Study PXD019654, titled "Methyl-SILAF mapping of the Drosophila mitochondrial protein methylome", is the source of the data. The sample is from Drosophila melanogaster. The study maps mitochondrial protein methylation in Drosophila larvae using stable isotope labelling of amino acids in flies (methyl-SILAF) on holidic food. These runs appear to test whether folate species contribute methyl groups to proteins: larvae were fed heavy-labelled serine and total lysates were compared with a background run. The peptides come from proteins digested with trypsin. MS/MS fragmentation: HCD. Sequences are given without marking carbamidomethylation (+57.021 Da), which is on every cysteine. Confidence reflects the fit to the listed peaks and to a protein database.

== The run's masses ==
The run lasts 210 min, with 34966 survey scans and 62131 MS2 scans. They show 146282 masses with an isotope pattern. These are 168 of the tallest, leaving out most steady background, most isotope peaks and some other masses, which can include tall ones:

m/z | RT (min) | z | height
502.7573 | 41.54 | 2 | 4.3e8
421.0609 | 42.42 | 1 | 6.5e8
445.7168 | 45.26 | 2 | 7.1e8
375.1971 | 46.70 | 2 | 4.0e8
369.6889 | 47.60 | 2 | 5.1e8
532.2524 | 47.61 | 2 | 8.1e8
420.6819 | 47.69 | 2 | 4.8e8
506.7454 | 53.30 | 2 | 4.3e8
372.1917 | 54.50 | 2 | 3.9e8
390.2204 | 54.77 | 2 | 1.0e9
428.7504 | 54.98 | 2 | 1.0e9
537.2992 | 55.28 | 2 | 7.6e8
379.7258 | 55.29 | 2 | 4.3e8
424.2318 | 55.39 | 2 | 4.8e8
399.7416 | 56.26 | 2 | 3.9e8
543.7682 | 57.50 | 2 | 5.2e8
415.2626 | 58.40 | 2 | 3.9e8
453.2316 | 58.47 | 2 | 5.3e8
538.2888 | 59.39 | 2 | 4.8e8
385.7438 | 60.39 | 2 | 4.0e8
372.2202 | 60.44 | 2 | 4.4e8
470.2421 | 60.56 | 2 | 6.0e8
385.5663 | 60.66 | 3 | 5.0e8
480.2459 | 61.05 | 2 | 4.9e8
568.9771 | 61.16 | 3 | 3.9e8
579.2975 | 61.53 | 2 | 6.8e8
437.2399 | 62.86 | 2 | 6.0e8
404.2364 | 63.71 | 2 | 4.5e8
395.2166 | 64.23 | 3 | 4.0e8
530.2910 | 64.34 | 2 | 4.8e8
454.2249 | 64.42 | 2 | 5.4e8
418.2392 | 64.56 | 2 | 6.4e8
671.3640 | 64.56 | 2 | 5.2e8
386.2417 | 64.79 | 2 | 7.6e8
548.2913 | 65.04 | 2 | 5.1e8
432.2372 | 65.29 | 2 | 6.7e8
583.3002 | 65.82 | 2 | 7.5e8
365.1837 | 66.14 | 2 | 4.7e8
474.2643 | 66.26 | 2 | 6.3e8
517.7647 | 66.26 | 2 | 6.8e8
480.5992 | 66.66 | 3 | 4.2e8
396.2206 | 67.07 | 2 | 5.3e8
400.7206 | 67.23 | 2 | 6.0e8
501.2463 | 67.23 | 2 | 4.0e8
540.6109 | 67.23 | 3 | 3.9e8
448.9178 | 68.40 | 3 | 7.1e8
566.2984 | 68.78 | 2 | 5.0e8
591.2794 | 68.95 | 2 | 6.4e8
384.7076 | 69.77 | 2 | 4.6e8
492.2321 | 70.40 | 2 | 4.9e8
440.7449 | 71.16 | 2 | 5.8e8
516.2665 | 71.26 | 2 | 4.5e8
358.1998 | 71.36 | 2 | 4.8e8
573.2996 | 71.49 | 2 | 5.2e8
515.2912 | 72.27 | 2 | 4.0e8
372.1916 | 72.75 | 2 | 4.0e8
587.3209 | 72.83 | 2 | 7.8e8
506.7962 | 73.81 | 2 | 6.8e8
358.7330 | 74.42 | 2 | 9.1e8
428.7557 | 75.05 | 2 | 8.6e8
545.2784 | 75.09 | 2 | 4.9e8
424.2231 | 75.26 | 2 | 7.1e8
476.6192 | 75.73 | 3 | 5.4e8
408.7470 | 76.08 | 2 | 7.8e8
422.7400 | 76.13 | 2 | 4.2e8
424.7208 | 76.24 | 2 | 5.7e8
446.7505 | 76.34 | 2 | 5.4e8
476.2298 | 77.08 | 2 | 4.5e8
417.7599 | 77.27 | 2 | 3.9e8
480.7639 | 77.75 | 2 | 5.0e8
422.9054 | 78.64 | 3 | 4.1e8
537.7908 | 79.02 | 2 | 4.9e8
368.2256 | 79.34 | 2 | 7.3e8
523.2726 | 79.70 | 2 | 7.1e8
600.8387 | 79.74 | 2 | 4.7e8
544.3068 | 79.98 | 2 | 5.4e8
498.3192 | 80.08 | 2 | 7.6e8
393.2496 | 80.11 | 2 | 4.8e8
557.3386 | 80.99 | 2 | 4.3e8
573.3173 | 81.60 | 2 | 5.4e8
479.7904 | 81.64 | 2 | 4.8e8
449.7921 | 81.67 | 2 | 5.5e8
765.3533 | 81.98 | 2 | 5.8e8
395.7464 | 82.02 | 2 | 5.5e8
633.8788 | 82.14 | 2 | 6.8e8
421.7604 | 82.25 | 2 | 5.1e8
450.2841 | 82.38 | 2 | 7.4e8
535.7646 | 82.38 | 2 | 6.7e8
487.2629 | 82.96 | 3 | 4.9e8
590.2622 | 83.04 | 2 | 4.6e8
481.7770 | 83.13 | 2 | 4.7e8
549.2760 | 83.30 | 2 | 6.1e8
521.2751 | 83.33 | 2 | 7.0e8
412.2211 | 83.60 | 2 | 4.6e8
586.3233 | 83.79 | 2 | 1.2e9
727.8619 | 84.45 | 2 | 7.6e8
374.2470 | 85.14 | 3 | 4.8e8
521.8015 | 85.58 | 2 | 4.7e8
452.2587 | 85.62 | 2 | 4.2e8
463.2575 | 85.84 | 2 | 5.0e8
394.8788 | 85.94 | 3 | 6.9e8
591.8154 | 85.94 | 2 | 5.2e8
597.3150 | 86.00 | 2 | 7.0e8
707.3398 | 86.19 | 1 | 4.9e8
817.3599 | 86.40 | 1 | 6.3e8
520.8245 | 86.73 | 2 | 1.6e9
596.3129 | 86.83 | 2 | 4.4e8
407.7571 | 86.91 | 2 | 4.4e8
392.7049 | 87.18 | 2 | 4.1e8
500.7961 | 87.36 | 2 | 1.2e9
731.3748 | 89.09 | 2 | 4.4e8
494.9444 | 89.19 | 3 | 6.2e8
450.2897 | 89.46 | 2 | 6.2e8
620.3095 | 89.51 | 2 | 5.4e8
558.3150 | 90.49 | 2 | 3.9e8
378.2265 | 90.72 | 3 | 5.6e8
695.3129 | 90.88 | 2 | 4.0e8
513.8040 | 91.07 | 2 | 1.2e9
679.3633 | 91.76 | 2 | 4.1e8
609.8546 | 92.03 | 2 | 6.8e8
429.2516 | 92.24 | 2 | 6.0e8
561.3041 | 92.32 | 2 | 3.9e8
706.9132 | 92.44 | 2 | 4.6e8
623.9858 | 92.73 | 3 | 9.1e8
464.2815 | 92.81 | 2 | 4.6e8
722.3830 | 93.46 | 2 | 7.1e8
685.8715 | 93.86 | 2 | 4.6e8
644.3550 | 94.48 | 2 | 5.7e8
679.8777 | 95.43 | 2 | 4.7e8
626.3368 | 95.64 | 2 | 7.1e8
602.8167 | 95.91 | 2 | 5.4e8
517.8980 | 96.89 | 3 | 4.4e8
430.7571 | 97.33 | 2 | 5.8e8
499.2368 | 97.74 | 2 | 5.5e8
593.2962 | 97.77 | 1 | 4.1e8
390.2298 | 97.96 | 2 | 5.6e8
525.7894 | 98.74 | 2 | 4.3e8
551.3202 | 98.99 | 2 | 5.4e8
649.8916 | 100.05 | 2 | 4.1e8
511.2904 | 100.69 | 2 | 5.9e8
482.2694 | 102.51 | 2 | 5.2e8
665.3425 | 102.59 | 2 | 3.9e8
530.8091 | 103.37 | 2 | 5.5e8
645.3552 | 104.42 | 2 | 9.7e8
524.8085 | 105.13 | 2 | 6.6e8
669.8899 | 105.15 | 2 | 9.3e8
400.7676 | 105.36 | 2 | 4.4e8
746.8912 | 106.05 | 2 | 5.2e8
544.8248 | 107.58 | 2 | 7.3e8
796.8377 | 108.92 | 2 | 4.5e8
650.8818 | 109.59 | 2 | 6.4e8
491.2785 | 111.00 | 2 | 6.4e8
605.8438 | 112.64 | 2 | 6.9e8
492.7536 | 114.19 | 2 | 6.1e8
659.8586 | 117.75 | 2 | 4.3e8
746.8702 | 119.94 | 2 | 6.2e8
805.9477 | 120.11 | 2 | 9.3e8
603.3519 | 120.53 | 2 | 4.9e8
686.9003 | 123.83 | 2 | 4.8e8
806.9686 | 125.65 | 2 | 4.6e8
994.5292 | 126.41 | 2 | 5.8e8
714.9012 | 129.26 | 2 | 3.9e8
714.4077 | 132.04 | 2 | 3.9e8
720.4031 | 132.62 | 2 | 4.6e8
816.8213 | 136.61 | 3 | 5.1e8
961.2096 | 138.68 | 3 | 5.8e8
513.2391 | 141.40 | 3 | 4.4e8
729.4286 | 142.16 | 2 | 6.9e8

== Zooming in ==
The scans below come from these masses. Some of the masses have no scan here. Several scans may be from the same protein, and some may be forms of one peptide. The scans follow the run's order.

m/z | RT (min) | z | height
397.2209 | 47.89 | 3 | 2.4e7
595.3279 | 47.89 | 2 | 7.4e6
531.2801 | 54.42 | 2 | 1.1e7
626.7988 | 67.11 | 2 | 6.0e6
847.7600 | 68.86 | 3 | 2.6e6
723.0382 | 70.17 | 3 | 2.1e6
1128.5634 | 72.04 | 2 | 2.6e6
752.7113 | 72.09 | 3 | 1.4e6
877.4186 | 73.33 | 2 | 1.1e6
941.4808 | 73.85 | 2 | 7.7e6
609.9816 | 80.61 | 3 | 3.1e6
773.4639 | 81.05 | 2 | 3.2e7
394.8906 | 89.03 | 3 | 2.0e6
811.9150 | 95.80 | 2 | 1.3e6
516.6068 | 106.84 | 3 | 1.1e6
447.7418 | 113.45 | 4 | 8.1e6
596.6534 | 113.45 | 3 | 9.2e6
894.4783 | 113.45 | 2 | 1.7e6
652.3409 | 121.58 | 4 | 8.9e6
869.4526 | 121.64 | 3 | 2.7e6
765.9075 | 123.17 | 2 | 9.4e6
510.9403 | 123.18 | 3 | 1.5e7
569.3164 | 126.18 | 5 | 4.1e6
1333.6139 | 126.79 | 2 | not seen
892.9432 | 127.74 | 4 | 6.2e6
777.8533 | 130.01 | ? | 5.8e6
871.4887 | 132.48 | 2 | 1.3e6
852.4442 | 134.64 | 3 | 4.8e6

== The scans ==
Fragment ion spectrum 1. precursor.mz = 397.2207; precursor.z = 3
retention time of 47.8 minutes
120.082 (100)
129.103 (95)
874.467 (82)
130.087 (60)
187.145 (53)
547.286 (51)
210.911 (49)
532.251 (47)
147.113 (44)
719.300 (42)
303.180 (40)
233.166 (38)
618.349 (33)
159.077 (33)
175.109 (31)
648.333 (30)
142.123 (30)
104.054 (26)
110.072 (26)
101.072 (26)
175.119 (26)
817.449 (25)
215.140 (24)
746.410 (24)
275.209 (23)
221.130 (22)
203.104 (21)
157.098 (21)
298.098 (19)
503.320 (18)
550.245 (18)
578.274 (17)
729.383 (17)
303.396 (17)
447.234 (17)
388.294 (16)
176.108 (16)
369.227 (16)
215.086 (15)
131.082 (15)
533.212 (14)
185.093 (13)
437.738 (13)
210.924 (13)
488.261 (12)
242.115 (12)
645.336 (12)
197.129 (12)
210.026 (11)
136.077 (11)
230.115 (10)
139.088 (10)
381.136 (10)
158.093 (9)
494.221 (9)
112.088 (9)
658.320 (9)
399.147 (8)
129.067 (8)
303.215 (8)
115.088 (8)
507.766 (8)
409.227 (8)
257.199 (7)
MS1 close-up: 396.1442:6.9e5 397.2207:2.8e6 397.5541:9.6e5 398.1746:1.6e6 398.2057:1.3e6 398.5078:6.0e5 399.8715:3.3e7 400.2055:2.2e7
Assignment: ITTGAQDDLKK [0.99]
Peak assignments:
101.07 Imm-Q
129.10 y(1)-H2O
130.09 y(1)-NH3
147.11 y(1)
187.15 a(2)
197.13 b(2)-H2O
215.14 b(2)
230.12 int. TGA
257.20 y(2)-H2O
275.21 y(2)
388.29 y(3)
409.23 y(7) 2+
437.74 y(8) 2+
488.26 y(9) 2+
503.32 y(4)
618.35 y(5)
729.38 y(6)-NH3
746.41 y(6)
817.45 y(7)
874.47 y(8)

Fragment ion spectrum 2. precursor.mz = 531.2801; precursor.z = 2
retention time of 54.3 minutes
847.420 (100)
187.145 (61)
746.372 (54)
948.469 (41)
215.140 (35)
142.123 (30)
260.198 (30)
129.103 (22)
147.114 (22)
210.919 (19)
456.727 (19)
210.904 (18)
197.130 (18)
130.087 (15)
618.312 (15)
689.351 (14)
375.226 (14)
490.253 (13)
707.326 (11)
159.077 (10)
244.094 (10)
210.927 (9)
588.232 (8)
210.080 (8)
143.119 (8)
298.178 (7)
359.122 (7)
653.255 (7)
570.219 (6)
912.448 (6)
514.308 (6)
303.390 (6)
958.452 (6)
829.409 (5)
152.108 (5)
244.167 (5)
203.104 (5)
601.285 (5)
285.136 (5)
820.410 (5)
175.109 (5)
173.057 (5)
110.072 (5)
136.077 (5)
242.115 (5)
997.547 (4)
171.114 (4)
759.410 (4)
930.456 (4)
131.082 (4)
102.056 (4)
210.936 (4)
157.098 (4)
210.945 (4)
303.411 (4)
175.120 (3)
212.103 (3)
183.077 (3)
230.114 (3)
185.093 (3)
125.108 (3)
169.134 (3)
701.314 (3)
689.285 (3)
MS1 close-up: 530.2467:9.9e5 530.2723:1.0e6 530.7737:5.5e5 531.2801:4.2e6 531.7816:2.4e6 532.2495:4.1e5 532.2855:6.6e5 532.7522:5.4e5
Against scan 1, this peptide measures about 128.09 Da lighter. The peaks in common include scan 1's b(2) and y(1). Shifted by that mass: scan 1's y(3) to 260.20 (y(2) here), y(4) to 375.23 (y(3) here), y(5) to 490.25 (y(4) here), y(6) to 618.31 (y(5) here), y(7) to 689.35 (y(6) here).
Assignment: ITTGAQDDLK [0.99]
Peak assignments:
129.10 y(1)-H2O
130.09 y(1)-NH3
131.08 int. TG-CO
147.11 y(1)
159.08 int. TG
175.11 int. TT-CO
185.09 int. TT-H2O
187.15 a(2)
197.13 b(2)-H2O
203.10 int. TT
212.10 int. TGA-H2O
215.14 b(2)
230.11 int. TGA
244.09 int. QD
260.20 y(2)
298.18 b(3)-H2O
359.12 int. QDD
375.23 y(3)
490.25 y(4)
601.29 y(5)-NH3
618.31 y(5)
689.35 y(6)
746.37 y(7)
829.41 y(8)-H2O
847.42 y(8)
930.46 y(9)-H2O
948.47 y(9)

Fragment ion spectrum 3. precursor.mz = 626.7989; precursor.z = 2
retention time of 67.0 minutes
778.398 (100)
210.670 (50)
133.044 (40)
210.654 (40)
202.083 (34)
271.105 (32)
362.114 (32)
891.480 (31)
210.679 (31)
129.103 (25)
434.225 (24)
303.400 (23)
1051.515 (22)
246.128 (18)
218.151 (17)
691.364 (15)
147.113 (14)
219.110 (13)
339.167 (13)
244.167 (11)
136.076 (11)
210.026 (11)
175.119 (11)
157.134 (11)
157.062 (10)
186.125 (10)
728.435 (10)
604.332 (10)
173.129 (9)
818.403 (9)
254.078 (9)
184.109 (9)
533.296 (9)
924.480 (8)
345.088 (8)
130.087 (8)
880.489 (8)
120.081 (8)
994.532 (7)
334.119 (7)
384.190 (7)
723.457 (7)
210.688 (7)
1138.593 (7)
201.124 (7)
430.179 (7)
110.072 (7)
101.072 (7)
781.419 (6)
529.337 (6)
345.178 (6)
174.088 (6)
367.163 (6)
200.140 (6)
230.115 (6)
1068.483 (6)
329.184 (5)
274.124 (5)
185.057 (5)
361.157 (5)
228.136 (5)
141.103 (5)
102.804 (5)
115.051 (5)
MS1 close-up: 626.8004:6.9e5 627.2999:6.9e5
Assignment: SNCISSAVSEAK [0.99]
Peak assignments:
129.10 y(1)-H2O
130.09 y(1)-NH3
133.04 Imm-C(cam)
147.11 y(1)
174.09 a(2)
185.06 b(2)-NH3
200.14 y(2)-H2O
201.12 y(2)-NH3
202.08 b(2)
218.15 y(2)
329.18 y(3)-H2O
334.12 a(3)
345.09 b(3)-NH3
345.18 int. SSAV
361.16 int. CIS
362.11 b(3)
434.23 y(4)
533.30 y(5)
604.33 y(6)
691.36 y(7)
778.40 y(8)
891.48 y(9)
1051.52 y(10)

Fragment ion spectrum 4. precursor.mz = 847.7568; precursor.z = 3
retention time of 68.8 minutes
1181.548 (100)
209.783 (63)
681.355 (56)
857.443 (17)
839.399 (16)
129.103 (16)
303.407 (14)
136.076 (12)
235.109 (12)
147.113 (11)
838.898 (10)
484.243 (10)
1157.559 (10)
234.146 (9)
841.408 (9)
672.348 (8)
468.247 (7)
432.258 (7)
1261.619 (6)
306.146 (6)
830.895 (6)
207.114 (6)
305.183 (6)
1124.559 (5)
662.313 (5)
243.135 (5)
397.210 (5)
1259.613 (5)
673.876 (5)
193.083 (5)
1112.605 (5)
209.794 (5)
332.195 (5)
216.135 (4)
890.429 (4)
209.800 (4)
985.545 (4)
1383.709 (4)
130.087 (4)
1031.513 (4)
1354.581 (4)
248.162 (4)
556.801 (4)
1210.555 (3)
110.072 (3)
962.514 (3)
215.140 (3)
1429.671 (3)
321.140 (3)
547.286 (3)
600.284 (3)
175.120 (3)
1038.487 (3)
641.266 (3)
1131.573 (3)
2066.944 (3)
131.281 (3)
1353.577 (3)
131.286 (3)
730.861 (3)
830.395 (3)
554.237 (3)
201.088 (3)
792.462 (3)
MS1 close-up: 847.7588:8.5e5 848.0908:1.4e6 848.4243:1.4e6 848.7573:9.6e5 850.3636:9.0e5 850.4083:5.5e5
Assignment: ERTEPLDAGSTPSSPPTKPVTAQSS with an M+1 precursor [0.60]
Peak assignments:
193.08 y(2)
321.14 y(3)
556.80 y(11) 2+
662.31 b(13)-H2O 2+
841.41 b(7)
1038.49 b(10)-H2O
1112.61 y(11)
1157.56 b(11)
1383.71 y(14)

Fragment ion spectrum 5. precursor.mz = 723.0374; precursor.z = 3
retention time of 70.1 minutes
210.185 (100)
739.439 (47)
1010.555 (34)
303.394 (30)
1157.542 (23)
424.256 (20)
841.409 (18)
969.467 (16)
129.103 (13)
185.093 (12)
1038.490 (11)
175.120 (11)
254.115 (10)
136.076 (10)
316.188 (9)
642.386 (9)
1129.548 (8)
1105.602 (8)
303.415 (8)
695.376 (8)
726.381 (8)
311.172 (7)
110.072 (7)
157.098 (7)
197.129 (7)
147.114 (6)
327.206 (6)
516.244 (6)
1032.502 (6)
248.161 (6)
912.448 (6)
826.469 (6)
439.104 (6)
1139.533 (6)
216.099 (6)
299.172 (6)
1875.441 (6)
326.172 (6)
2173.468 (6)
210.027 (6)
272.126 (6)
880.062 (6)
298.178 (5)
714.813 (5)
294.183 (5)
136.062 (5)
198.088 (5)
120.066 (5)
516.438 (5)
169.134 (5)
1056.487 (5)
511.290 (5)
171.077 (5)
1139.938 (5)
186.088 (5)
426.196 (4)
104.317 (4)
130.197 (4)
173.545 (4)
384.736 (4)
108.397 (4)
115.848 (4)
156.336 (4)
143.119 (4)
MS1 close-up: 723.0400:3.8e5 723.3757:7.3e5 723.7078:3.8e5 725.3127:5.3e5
Assignment: ERTEPLDAGSTPSSPPTKPVT [0.99]
Peak assignments:
120.07 y(1)
198.09 int. AGS-H2O
216.10 int. AGS
254.12 int. PSS-H2O
272.13 int. PSS
298.18 y(3)-H2O
316.19 y(3)
326.17 int. PLD
327.21 int. PTK
424.26 int. PPTK
516.24 b(4)
642.39 y(6)
726.38 b(6)
739.44 y(7)
826.47 y(8)
841.41 b(7)
912.45 b(8)
969.47 b(9)
1010.56 y(10)
1038.49 b(10)-H2O
1129.55 a(11)
1139.53 b(11)-H2O
1157.54 b(11)

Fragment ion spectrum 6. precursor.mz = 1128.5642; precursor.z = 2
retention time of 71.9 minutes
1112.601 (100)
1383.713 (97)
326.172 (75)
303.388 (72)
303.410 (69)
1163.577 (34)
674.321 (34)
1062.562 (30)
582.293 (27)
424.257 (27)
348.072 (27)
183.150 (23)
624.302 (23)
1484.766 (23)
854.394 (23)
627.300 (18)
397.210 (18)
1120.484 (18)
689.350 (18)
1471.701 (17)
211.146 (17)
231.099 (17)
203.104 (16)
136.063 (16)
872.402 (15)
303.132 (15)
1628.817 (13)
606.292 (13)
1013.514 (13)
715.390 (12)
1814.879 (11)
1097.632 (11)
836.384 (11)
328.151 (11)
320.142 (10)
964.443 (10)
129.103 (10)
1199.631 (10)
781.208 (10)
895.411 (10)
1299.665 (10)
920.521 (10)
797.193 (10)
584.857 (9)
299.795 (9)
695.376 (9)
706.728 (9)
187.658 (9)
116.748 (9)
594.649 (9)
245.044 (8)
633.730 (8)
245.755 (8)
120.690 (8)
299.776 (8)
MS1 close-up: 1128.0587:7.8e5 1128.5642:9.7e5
Assignment: TEPLDAGSTPSSPPTKPVTAQSS with an M+1 precursor [0.90]
Peak assignments:
203.10 a(2)
231.10 b(2)
303.13 y(3)-H2O
326.17 int. PLD
328.15 b(3)
397.21 int. PLDA
424.26 int. PPTK
627.30 b(6)
689.35 y(7)
854.39 b(9)-H2O
872.40 b(9)
1112.60 y(11)
1199.63 y(12)
1383.71 y(14)
1484.77 y(15)
1628.82 y(17)
1814.88 y(19)

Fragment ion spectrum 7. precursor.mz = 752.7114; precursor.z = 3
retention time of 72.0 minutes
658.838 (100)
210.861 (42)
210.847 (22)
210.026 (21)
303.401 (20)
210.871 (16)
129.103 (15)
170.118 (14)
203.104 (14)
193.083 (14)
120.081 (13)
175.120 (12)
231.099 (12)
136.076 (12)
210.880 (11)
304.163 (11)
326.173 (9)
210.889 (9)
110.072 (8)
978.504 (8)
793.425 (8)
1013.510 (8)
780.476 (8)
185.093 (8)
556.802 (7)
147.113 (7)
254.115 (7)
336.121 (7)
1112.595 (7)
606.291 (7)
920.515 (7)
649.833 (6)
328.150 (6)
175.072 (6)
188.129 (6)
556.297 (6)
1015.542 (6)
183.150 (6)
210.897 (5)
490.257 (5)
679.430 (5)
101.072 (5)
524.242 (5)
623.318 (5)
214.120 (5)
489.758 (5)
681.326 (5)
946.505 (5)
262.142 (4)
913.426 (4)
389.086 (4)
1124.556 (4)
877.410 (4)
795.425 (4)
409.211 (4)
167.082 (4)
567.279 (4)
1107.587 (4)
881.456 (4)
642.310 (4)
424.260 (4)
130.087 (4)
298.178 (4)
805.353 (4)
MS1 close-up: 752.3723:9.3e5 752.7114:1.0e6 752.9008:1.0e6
Assignment: TEPLDAGSTPSSPPTKPVTAQSS with an M+1 precursor [0.60]
Peak assignments:
101.07 Imm-Q
175.07 y(2)-H2O
193.08 y(2)
203.10 a(2)
231.10 b(2)
328.15 b(3)
556.80 y(11) 2+
1015.54 y(10)
1112.60 y(11)

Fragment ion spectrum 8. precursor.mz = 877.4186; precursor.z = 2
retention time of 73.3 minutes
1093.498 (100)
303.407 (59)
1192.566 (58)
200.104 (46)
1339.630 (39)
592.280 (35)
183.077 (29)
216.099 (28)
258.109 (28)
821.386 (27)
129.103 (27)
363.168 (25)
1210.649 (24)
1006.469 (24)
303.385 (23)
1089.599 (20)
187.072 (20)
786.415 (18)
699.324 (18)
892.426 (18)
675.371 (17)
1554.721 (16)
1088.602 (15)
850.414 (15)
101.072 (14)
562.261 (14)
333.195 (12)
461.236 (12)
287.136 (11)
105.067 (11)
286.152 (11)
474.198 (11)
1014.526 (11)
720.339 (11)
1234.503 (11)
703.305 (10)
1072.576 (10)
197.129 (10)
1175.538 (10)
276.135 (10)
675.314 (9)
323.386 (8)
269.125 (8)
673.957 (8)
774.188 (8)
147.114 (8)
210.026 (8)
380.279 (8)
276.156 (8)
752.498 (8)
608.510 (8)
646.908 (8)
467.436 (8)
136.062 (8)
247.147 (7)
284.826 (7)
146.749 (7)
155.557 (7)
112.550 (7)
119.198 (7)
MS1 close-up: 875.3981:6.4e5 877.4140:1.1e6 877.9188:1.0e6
Assignment: AQSQFVSNATQMNAEK [0.99]
Peak assignments:
101.07 Imm-Q
129.10 y(1)-H2O
147.11 y(1)
183.08 b(2)-NH3
200.10 b(2)
216.10 int. QS
247.15 int. FV
269.13 b(3)-H2O
276.14 int. QF
276.16 y(2)
287.14 b(3)
363.17 int. SQF
461.24 y(4)
562.26 b(5)
592.28 y(5)
703.31 y(6)-NH3
720.34 y(6)
821.39 y(7)
892.43 y(8)
1006.47 y(9)
1093.50 y(10)
1175.54 y(11)-NH3
1192.57 y(11)
1339.63 y(12)
1554.72 y(14)

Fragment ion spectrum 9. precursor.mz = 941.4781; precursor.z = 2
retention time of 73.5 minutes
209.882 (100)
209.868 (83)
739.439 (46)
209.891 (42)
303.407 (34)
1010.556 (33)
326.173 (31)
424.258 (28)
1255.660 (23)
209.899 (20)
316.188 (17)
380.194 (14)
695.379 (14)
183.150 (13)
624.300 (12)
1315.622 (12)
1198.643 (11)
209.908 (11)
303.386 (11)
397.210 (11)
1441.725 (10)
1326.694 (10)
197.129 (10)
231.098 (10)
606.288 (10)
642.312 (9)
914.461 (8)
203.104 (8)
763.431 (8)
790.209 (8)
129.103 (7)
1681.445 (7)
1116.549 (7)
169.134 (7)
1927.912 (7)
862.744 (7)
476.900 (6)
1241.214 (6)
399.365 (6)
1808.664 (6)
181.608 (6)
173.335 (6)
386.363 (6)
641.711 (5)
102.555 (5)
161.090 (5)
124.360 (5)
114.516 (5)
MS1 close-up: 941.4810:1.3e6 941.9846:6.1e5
Compared with scan 5, the neutral mass is about 285.15 Da lighter. The peaks in common include that scan's y(3), y(7) and y(10). Shifted by that mass: scan 5's b(4) to 231.10 (b(2) here).
Assignment: TEPLDAGSTPSSPPTKPVT [0.90]
Peak assignments:
203.10 a(2)
231.10 b(2)
316.19 y(3)
326.17 int. PLD
397.21 int. PLDA
424.26 int. PPTK
739.44 y(7)
1010.56 y(10)
1198.64 y(12)
1255.66 y(13)
1326.69 y(14)
1441.73 y(15)

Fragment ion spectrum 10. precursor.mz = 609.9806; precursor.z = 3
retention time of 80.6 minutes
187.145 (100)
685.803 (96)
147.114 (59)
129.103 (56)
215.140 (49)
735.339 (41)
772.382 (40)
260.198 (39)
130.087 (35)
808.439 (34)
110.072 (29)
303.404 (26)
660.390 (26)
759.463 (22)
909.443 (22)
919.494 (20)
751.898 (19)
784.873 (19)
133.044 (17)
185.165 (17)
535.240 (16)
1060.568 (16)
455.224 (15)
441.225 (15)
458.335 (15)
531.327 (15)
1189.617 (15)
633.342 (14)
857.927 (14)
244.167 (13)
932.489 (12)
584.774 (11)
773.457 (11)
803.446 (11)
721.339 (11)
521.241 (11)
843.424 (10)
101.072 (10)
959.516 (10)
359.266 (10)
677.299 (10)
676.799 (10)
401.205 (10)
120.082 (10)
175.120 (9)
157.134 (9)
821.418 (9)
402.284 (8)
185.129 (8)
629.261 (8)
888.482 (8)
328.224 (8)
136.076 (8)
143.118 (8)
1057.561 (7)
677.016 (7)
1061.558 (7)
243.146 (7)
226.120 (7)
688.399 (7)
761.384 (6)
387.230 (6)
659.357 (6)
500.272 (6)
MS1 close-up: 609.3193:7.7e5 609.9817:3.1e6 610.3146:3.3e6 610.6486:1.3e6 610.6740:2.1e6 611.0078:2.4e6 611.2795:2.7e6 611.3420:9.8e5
Assignment: ICNRLDHCVSDVVIK [0.75]
Peak assignments:
110.07 Imm-H
129.10 y(1)-H2O
130.09 y(1)-NH3
133.04 Imm-C(cam)
147.11 y(1)
260.20 y(2)
359.27 y(3)
401.21 int. VSDV
455.22 b(7) 2+
458.34 y(4)
535.24 b(8) 2+
584.77 b(9) 2+
660.39 y(6)
676.80 b(11)-H2O 2+
677.30 b(11)-H2O 2+ isotope
685.80 b(11) 2+
735.34 b(12) 2+
759.46 y(7)
772.38 b(6)
784.87 b(13) 2+
857.93 y(14) 2+
909.44 b(7)
919.49 y(8)

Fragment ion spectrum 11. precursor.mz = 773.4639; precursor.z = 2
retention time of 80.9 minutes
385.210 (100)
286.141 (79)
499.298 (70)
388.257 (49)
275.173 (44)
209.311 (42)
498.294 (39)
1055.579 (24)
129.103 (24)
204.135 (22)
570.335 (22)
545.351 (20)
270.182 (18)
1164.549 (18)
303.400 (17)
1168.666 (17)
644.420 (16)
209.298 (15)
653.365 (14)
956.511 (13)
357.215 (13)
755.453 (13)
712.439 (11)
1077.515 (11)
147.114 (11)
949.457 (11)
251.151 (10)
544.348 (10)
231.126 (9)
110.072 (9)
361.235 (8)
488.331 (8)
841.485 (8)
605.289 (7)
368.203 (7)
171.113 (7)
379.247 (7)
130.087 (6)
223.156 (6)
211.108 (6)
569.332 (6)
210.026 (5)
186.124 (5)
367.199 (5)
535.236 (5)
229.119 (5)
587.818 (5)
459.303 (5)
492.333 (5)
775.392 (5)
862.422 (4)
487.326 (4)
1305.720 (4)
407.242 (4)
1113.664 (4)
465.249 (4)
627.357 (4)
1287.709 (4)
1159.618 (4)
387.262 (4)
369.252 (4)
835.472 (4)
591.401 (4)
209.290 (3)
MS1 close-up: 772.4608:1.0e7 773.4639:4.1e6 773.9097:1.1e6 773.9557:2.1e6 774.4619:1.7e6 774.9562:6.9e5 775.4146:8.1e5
Assignment: none found
Part of the spectrum fits: LKHLVDEPQNLIK, 2+, precursor 773.96. Ions: y(1) 147.11, b(3) 379.25, y(4) 487.33, b(4) 492.33, b(5) 591.40, y(6) 712.44, b(7) 835.47, y(8) 956.51, y(9) 1055.58, b(11) 1287.71, y(11) 1305.72

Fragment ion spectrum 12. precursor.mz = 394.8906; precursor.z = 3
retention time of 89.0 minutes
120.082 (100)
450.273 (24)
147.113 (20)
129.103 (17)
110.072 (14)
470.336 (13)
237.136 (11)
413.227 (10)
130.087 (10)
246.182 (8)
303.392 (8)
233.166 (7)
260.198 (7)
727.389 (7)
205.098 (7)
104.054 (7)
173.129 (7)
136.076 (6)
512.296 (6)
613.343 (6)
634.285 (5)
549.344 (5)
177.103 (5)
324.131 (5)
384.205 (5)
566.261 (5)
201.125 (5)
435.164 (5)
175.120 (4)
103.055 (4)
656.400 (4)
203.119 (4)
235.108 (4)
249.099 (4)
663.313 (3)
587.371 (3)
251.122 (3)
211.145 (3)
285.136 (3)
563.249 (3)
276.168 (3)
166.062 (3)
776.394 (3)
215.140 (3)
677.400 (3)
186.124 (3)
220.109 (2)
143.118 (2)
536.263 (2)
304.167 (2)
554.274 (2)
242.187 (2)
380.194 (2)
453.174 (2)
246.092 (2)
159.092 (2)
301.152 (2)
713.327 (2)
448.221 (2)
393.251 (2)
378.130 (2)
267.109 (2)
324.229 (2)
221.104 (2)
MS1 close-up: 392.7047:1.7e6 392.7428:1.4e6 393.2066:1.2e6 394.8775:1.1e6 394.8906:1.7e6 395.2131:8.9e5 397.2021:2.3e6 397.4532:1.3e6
Assignment: FLEHADPLLK [0.75]
Peak assignments:
110.07 Imm-H
120.08 Imm-F
129.10 y(1)-H2O
130.09 y(1)-NH3
147.11 y(1)
211.15 int. PL
233.17 a(2)
242.19 y(2)-H2O
249.10 int. EH-H2O
260.20 y(2)
267.11 int. EH
324.13 int. HAD
324.23 int. PLL
380.19 int. LEH
453.17 int. EHAD
470.34 y(4)
656.40 y(6)
713.33 b(6)

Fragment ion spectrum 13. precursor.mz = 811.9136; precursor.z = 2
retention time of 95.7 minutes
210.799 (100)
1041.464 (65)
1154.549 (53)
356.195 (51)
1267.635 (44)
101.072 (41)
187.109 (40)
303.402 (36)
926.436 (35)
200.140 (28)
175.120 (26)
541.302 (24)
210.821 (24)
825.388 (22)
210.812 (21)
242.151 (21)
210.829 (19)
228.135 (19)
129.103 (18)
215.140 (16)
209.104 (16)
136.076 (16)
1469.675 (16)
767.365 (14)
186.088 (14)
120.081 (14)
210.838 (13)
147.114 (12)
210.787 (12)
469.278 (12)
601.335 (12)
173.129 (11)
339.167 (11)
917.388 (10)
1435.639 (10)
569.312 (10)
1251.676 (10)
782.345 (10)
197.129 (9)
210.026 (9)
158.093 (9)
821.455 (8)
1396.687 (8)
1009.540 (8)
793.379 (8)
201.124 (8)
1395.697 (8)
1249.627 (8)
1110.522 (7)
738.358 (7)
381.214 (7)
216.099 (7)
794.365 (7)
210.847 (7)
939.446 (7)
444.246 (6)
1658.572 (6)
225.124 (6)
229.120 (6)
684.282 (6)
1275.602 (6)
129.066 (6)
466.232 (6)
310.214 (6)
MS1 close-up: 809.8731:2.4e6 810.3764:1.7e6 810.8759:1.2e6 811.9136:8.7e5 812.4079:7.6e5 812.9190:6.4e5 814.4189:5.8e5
Assignment: NLQLLDTSNSQAYR [0.99]
Peak assignments:
101.07 Imm-Q
136.08 Imm-Y
158.09 y(1)-NH3
175.12 y(1)
200.14 a(2)
228.14 b(2)
339.17 b(3)-NH3
356.20 b(3)
469.28 b(4)
738.36 y(6)
825.39 y(7)
926.44 y(8)
1041.46 y(9)
1154.55 y(10)
1249.63 y(11)-H2O
1267.64 y(11)
1395.70 y(12)

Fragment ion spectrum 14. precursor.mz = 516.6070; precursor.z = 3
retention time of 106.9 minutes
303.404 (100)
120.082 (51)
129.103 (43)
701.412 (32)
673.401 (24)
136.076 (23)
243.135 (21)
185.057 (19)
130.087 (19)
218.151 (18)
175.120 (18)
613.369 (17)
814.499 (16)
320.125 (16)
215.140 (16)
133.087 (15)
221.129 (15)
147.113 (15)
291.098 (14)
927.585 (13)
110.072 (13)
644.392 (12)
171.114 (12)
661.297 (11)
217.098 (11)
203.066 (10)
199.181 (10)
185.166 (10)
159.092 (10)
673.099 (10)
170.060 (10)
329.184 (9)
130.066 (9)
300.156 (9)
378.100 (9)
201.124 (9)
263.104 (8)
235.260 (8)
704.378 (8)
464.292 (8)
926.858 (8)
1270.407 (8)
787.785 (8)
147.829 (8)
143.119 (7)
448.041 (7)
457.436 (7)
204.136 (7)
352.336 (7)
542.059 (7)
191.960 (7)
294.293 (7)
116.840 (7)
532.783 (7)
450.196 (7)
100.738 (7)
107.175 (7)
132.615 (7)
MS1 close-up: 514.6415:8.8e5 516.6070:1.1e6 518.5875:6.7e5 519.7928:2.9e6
Assignment: DDM[+15.9949]IELLGPRPFK with an M+1 precursor [0.99]
Peak assignments:
120.08 Imm-F
129.10 y(1)-H2O
130.09 y(1)-NH3
147.11 y(1)
203.07 a(2)
378.10 b(3)
464.29 y(8) 2+
644.39 y(5)
701.41 y(6)
814.50 y(7)
927.59 y(8)

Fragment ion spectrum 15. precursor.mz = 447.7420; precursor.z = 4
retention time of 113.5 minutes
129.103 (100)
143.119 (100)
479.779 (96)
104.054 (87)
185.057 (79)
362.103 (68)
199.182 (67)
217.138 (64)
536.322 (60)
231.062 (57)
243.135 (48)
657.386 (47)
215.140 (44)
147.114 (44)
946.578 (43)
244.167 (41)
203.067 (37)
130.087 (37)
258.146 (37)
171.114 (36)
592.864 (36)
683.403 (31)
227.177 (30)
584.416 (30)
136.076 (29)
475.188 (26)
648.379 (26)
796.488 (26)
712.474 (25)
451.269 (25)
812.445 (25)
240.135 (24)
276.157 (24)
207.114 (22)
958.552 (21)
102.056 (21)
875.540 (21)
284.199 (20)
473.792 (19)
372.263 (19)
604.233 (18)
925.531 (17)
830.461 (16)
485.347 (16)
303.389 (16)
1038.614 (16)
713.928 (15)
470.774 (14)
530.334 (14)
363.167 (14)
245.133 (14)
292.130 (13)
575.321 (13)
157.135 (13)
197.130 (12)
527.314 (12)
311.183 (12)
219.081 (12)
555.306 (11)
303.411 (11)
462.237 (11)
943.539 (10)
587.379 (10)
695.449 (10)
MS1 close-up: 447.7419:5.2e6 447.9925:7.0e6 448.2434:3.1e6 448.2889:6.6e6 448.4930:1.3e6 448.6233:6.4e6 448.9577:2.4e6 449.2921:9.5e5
Assignment: DDMIELLGPRPFKEK [0.99]
Peak assignments:
102.06 Imm-E
104.05 Imm-M
129.10 y(1)-H2O
130.09 y(1)-NH3
147.11 y(1)
203.07 a(2)
231.06 b(2)
258.15 y(2)-H2O
276.16 y(2)
284.20 int. LLG
311.18 int. GPR
362.10 b(3)
451.27 y(7) 2+
470.77 y(8)-H2O 2+
475.19 b(4)
479.78 y(8) 2+
527.31 y(9)-H2O 2+
536.32 y(9) 2+
592.86 y(10) 2+
604.23 b(5)
648.38 y(5)
657.39 y(11) 2+
713.93 y(12) 2+
958.55 y(8)

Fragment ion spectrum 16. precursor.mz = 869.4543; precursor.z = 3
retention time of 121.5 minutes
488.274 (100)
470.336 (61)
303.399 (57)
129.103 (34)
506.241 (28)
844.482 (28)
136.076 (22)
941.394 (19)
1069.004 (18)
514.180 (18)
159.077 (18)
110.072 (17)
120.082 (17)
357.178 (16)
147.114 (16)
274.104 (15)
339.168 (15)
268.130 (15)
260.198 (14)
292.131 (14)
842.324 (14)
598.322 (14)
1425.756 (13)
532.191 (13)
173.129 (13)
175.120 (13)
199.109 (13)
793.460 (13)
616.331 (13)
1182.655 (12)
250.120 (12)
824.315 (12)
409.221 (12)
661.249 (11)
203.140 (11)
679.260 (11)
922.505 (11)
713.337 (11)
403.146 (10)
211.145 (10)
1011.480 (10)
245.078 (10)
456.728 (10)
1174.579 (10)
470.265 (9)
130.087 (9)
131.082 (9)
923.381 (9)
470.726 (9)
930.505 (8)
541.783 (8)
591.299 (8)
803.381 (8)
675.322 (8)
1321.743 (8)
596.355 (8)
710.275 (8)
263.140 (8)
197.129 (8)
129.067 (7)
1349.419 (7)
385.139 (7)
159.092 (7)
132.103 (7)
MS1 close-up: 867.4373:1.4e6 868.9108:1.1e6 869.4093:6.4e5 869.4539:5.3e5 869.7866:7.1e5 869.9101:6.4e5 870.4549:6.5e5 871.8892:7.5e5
Assignment: TVAHHEAGHAVAGWFLEHADPLLK [0.99]
Peak assignments:
110.07 Imm-H
120.08 Imm-F
129.10 y(1)-H2O
130.09 y(1)-NH3
147.11 y(1)
159.09 Imm-W
173.13 a(2)
260.20 y(2)
409.22 b(4)
470.34 y(4)
470.73 b(9) 2+
506.24 b(10) 2+
591.30 b(12) 2+
675.32 b(6)
793.46 y(7)
803.38 b(8)
922.51 y(8)
1011.48 b(10)
1069.00 b(20) 2+
1182.66 y(10)
1425.76 y(12)

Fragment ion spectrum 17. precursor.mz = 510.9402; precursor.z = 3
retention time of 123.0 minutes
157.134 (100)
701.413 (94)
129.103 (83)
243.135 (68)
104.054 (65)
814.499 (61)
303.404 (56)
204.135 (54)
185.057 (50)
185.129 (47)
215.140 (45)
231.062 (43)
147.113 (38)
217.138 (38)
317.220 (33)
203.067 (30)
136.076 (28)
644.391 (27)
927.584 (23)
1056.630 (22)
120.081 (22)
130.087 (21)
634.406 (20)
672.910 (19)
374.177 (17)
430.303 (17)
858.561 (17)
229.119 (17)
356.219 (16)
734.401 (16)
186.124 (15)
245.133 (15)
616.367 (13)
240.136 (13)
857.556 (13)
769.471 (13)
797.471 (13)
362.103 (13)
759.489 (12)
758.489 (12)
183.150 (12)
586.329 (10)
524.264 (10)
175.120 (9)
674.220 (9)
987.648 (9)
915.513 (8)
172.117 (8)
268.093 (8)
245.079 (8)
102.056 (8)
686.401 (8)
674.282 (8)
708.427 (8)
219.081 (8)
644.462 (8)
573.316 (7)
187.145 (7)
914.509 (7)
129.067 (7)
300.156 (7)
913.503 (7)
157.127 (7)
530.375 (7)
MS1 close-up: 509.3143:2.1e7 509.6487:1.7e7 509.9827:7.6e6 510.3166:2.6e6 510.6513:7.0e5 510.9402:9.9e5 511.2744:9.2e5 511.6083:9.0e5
Compared with scan 15, this peptide measures about 257.14 Da lighter. Recurring here: that scan's b(2), b(3) and y(1). Moved by the same mass: scan 15's y(8) to 701.41 (y(6) here).
Assignment: DDMIELLGPRPFK [0.99]
Peak assignments:
102.06 Imm-E
104.05 Imm-M
120.08 Imm-F
129.10 y(1)-H2O
130.09 y(1)-NH3
147.11 y(1)
203.07 a(2)
231.06 b(2)
356.22 int. IEL
362.10 b(3)
374.18 int. MIE
644.39 y(5)
701.41 y(6)
797.47 y(7)-NH3
814.50 y(7)
927.58 y(8)
1056.63 y(9)

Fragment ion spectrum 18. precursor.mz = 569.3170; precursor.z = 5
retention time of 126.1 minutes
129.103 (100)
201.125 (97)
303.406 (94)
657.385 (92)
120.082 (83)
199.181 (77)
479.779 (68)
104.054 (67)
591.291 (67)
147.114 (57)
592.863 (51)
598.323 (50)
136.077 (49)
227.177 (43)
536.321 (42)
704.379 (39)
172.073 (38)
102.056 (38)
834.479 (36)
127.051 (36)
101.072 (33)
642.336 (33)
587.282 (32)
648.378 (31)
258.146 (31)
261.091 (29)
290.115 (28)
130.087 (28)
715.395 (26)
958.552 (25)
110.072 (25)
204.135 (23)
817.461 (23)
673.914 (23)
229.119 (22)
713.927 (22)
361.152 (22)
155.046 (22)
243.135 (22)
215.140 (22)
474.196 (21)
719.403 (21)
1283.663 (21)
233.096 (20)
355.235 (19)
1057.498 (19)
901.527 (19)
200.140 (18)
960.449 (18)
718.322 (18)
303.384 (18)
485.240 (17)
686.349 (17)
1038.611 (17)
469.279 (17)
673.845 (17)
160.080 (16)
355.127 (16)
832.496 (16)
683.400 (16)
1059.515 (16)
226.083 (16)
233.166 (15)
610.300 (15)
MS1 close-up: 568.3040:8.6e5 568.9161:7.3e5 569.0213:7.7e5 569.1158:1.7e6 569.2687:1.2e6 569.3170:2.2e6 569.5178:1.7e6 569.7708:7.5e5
Assignment: LLQNEVLSRDDMIELLGPRPFKEK with an M+2 precursor [0.99]
Peak assignments:
101.07 Imm-Q
102.06 Imm-E
104.05 Imm-M
120.08 Imm-F
129.10 y(1)-H2O
130.09 y(1)-NH3
147.11 y(1)
199.18 a(2)
201.13 int. LS
215.14 int. IE-CO
227.18 b(2)
229.12 int. EV
243.14 int. IE
258.15 y(2)-H2O
355.24 b(3)
469.28 b(4)
474.20 int. SRDD
479.78 y(8) 2+
485.24 int. LQNE
536.32 y(9) 2+
592.86 y(10) 2+
598.32 b(5)
642.34 b(11) 2+
648.38 y(5)
657.39 y(11) 2+
713.93 y(12) 2+
715.40 y(18) 3+
901.53 y(7)
958.55 y(8)
1283.66 b(11)

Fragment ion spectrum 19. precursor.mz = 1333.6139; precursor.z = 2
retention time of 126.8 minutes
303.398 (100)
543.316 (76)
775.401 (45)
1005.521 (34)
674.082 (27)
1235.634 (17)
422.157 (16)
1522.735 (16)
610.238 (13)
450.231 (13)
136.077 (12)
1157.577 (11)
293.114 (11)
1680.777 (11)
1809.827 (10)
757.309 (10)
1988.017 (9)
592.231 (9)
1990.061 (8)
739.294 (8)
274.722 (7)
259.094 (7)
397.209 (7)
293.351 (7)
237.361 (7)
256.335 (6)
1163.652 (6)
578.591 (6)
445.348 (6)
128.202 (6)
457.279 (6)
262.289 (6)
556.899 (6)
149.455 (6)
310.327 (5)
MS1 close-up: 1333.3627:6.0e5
Assignment: STYEEFVEGTGSFEEDTTLPEGLK with an M+1 precursor [0.90]
Peak assignments:
136.08 Imm-Y
397.21 int. LPEG
422.16 int. YEE
543.32 y(5)
592.23 b(5)-H2O
610.24 b(5)
739.29 b(6)-H2O
757.31 b(6)
1522.74 y(14)
1809.83 y(17)

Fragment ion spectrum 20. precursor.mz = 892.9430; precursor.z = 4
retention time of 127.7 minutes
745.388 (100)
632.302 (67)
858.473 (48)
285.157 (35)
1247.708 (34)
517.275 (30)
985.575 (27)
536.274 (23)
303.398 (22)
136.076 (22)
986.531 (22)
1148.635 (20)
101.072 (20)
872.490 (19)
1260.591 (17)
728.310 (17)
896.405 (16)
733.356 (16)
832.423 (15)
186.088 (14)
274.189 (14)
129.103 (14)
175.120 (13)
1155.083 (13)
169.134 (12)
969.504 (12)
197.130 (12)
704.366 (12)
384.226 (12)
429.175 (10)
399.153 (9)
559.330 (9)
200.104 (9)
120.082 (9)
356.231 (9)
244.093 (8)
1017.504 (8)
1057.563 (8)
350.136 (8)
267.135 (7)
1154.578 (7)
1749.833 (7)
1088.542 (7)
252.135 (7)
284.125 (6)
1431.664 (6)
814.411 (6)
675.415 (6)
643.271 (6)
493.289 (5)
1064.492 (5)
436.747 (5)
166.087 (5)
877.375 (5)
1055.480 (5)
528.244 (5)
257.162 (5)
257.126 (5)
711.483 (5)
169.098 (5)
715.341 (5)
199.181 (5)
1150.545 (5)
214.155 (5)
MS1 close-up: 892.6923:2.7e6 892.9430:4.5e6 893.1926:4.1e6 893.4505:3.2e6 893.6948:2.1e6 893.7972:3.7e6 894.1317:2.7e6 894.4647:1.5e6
Assignment: VGQVSFDVGQAGDPVFSKPYSEDTAQLIDNEVR with an M+1 precursor [0.99]
Peak assignments:
101.07 Imm-Q
120.08 Imm-F
129.10 a(2)
136.08 Imm-Y
169.13 int. PV-CO
175.12 y(1)
186.09 int. GQ
197.13 int. PV
200.10 int. QA
244.09 int. NE
257.13 int. GQA
257.16 a(3)
274.19 y(2)
285.16 b(3)
350.14 int. SFD
356.23 a(4)
384.23 b(4)
517.28 y(4)
559.33 int. PVFSK
632.30 y(5)
715.34 b(7)-H2O
733.36 b(7)
745.39 y(6)
814.41 b(8)-H2O
832.42 b(8)
858.47 y(7)
969.50 y(8)-NH3
986.53 y(8)
1017.50 b(10)
1057.56 y(9)
1088.54 b(11)
1154.58 y(20) 2+
1155.08 y(20) 2+ isotope
1260.59 b(13)
1749.83 y(15)

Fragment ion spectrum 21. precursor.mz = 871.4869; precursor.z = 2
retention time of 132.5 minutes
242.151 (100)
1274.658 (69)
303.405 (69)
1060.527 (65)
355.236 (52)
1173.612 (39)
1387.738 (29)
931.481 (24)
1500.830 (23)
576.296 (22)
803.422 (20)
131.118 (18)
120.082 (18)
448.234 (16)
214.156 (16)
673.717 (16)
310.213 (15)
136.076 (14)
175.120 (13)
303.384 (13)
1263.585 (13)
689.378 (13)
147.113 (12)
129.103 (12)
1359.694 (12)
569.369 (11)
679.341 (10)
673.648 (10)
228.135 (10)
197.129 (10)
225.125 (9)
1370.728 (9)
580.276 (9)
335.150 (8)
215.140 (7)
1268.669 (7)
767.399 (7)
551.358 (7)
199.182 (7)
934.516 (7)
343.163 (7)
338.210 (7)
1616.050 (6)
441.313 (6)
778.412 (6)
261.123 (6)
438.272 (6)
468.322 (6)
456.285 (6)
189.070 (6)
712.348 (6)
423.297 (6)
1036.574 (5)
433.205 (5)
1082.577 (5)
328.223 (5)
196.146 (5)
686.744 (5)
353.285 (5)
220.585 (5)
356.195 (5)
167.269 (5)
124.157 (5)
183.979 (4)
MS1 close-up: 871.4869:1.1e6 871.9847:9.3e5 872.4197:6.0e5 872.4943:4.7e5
Assignment: LQLLTLEQNLQLCR [0.99]
Peak assignments:
175.12 y(1)
197.13 int. LT-H2O
214.16 a(2)
215.14 int. LT
225.13 b(2)-NH3
228.14 int. NL
242.15 b(2)
310.21 int. LLT-H2O
328.22 int. LLT
335.15 y(2)
338.21 b(3)-NH3
355.24 b(3)
356.20 int. QNL
448.23 y(3)
456.29 int. QLLT
468.32 b(4)
551.36 b(5)-H2O
569.37 b(5)
576.30 y(4)
689.38 y(5)
803.42 y(6)
931.48 y(7)
1036.57 b(9)-NH3
1060.53 y(8)
1173.61 y(9)
1274.66 y(10)
1370.73 y(11)-NH3
1387.74 y(11)
1500.83 y(12)

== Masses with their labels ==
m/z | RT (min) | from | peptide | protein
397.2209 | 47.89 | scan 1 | ITTGAQDDLKK | Afg3l2
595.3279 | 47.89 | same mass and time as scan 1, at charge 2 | ITTGAQDDLKK | Afg3l2
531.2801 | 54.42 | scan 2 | ITTGAQDDLK | Afg3l2
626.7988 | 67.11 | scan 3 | SNCISSAVSEAK | FI10917p (B9EQW8)
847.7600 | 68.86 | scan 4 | ERTEPLDAGSTPSSPPTKPVTAQSS with an M+1 precursor (uncertain) | Afg3l2, if the peptide is right
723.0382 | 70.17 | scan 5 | ERTEPLDAGSTPSSPPTKPVT | Afg3l2
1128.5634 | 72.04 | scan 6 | TEPLDAGSTPSSPPTKPVTAQSS with an M+1 precursor | Afg3l2
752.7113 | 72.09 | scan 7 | TEPLDAGSTPSSPPTKPVTAQSS with an M+1 precursor (uncertain) | Afg3l2, if the peptide is right
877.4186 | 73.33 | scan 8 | AQSQFVSNATQMNAEK | FI10917p (B9EQW8)
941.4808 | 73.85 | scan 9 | TEPLDAGSTPSSPPTKPVT | Afg3l2
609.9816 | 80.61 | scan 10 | ICNRLDHCVSDVVIK (uncertain) | -
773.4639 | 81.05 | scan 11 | unassigned | -
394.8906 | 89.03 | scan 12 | FLEHADPLLK (uncertain) | Afg3l2, if the peptide is right
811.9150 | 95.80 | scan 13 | NLQLLDTSNSQAYR | FI10917p (B9EQW8)
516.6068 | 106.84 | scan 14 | DDM[+15.9949]IELLGPRPFK with an M+1 precursor | Afg3l2
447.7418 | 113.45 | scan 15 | DDMIELLGPRPFKEK | Afg3l2
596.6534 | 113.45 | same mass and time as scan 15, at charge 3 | DDMIELLGPRPFKEK | Afg3l2
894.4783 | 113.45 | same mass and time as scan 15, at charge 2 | DDMIELLGPRPFKEK | Afg3l2
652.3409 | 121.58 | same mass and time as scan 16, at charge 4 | TVAHHEAGHAVAGWFLEHADPLLK | Afg3l2
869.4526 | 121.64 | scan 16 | TVAHHEAGHAVAGWFLEHADPLLK | Afg3l2
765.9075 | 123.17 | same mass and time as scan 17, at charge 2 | DDMIELLGPRPFK | Afg3l2
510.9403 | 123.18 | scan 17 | DDMIELLGPRPFK | Afg3l2
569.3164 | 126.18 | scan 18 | LLQNEVLSRDDMIELLGPRPFKEK with an M+2 precursor | Afg3l2
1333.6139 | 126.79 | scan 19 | STYEEFVEGTGSFEEDTTLPEGLK with an M+1 precursor | Afg3l2
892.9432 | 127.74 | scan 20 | VGQVSFDVGQAGDPVFSKPYSEDTAQLIDNEVR with an M+1 precursor | Afg3l2
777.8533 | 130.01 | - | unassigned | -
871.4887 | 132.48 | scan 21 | LQLLTLEQNLQLCR | FI10917p (B9EQW8)
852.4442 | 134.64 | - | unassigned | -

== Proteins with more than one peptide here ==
- Scans 1, 2, 5, 6, 9, 14, 15, 16, 17, 18, 19 and 20: 11 peptides of AFG3 like matrix AAA peptidase subunit 2, isoform A (Afg3l2, Q8T4G5). These scans cover residues 588-611, 660-670, 688-720, 748-795 and 802-826 of its 826 residues. Scans 4, 7 and 12 may belong here too.
- Scans 3, 8, 13 and 21: 4 peptides of FI10917p (CG5084-RA, B9EQW8). These scans cover residues 100-113 and 132-173 of its 235 residues.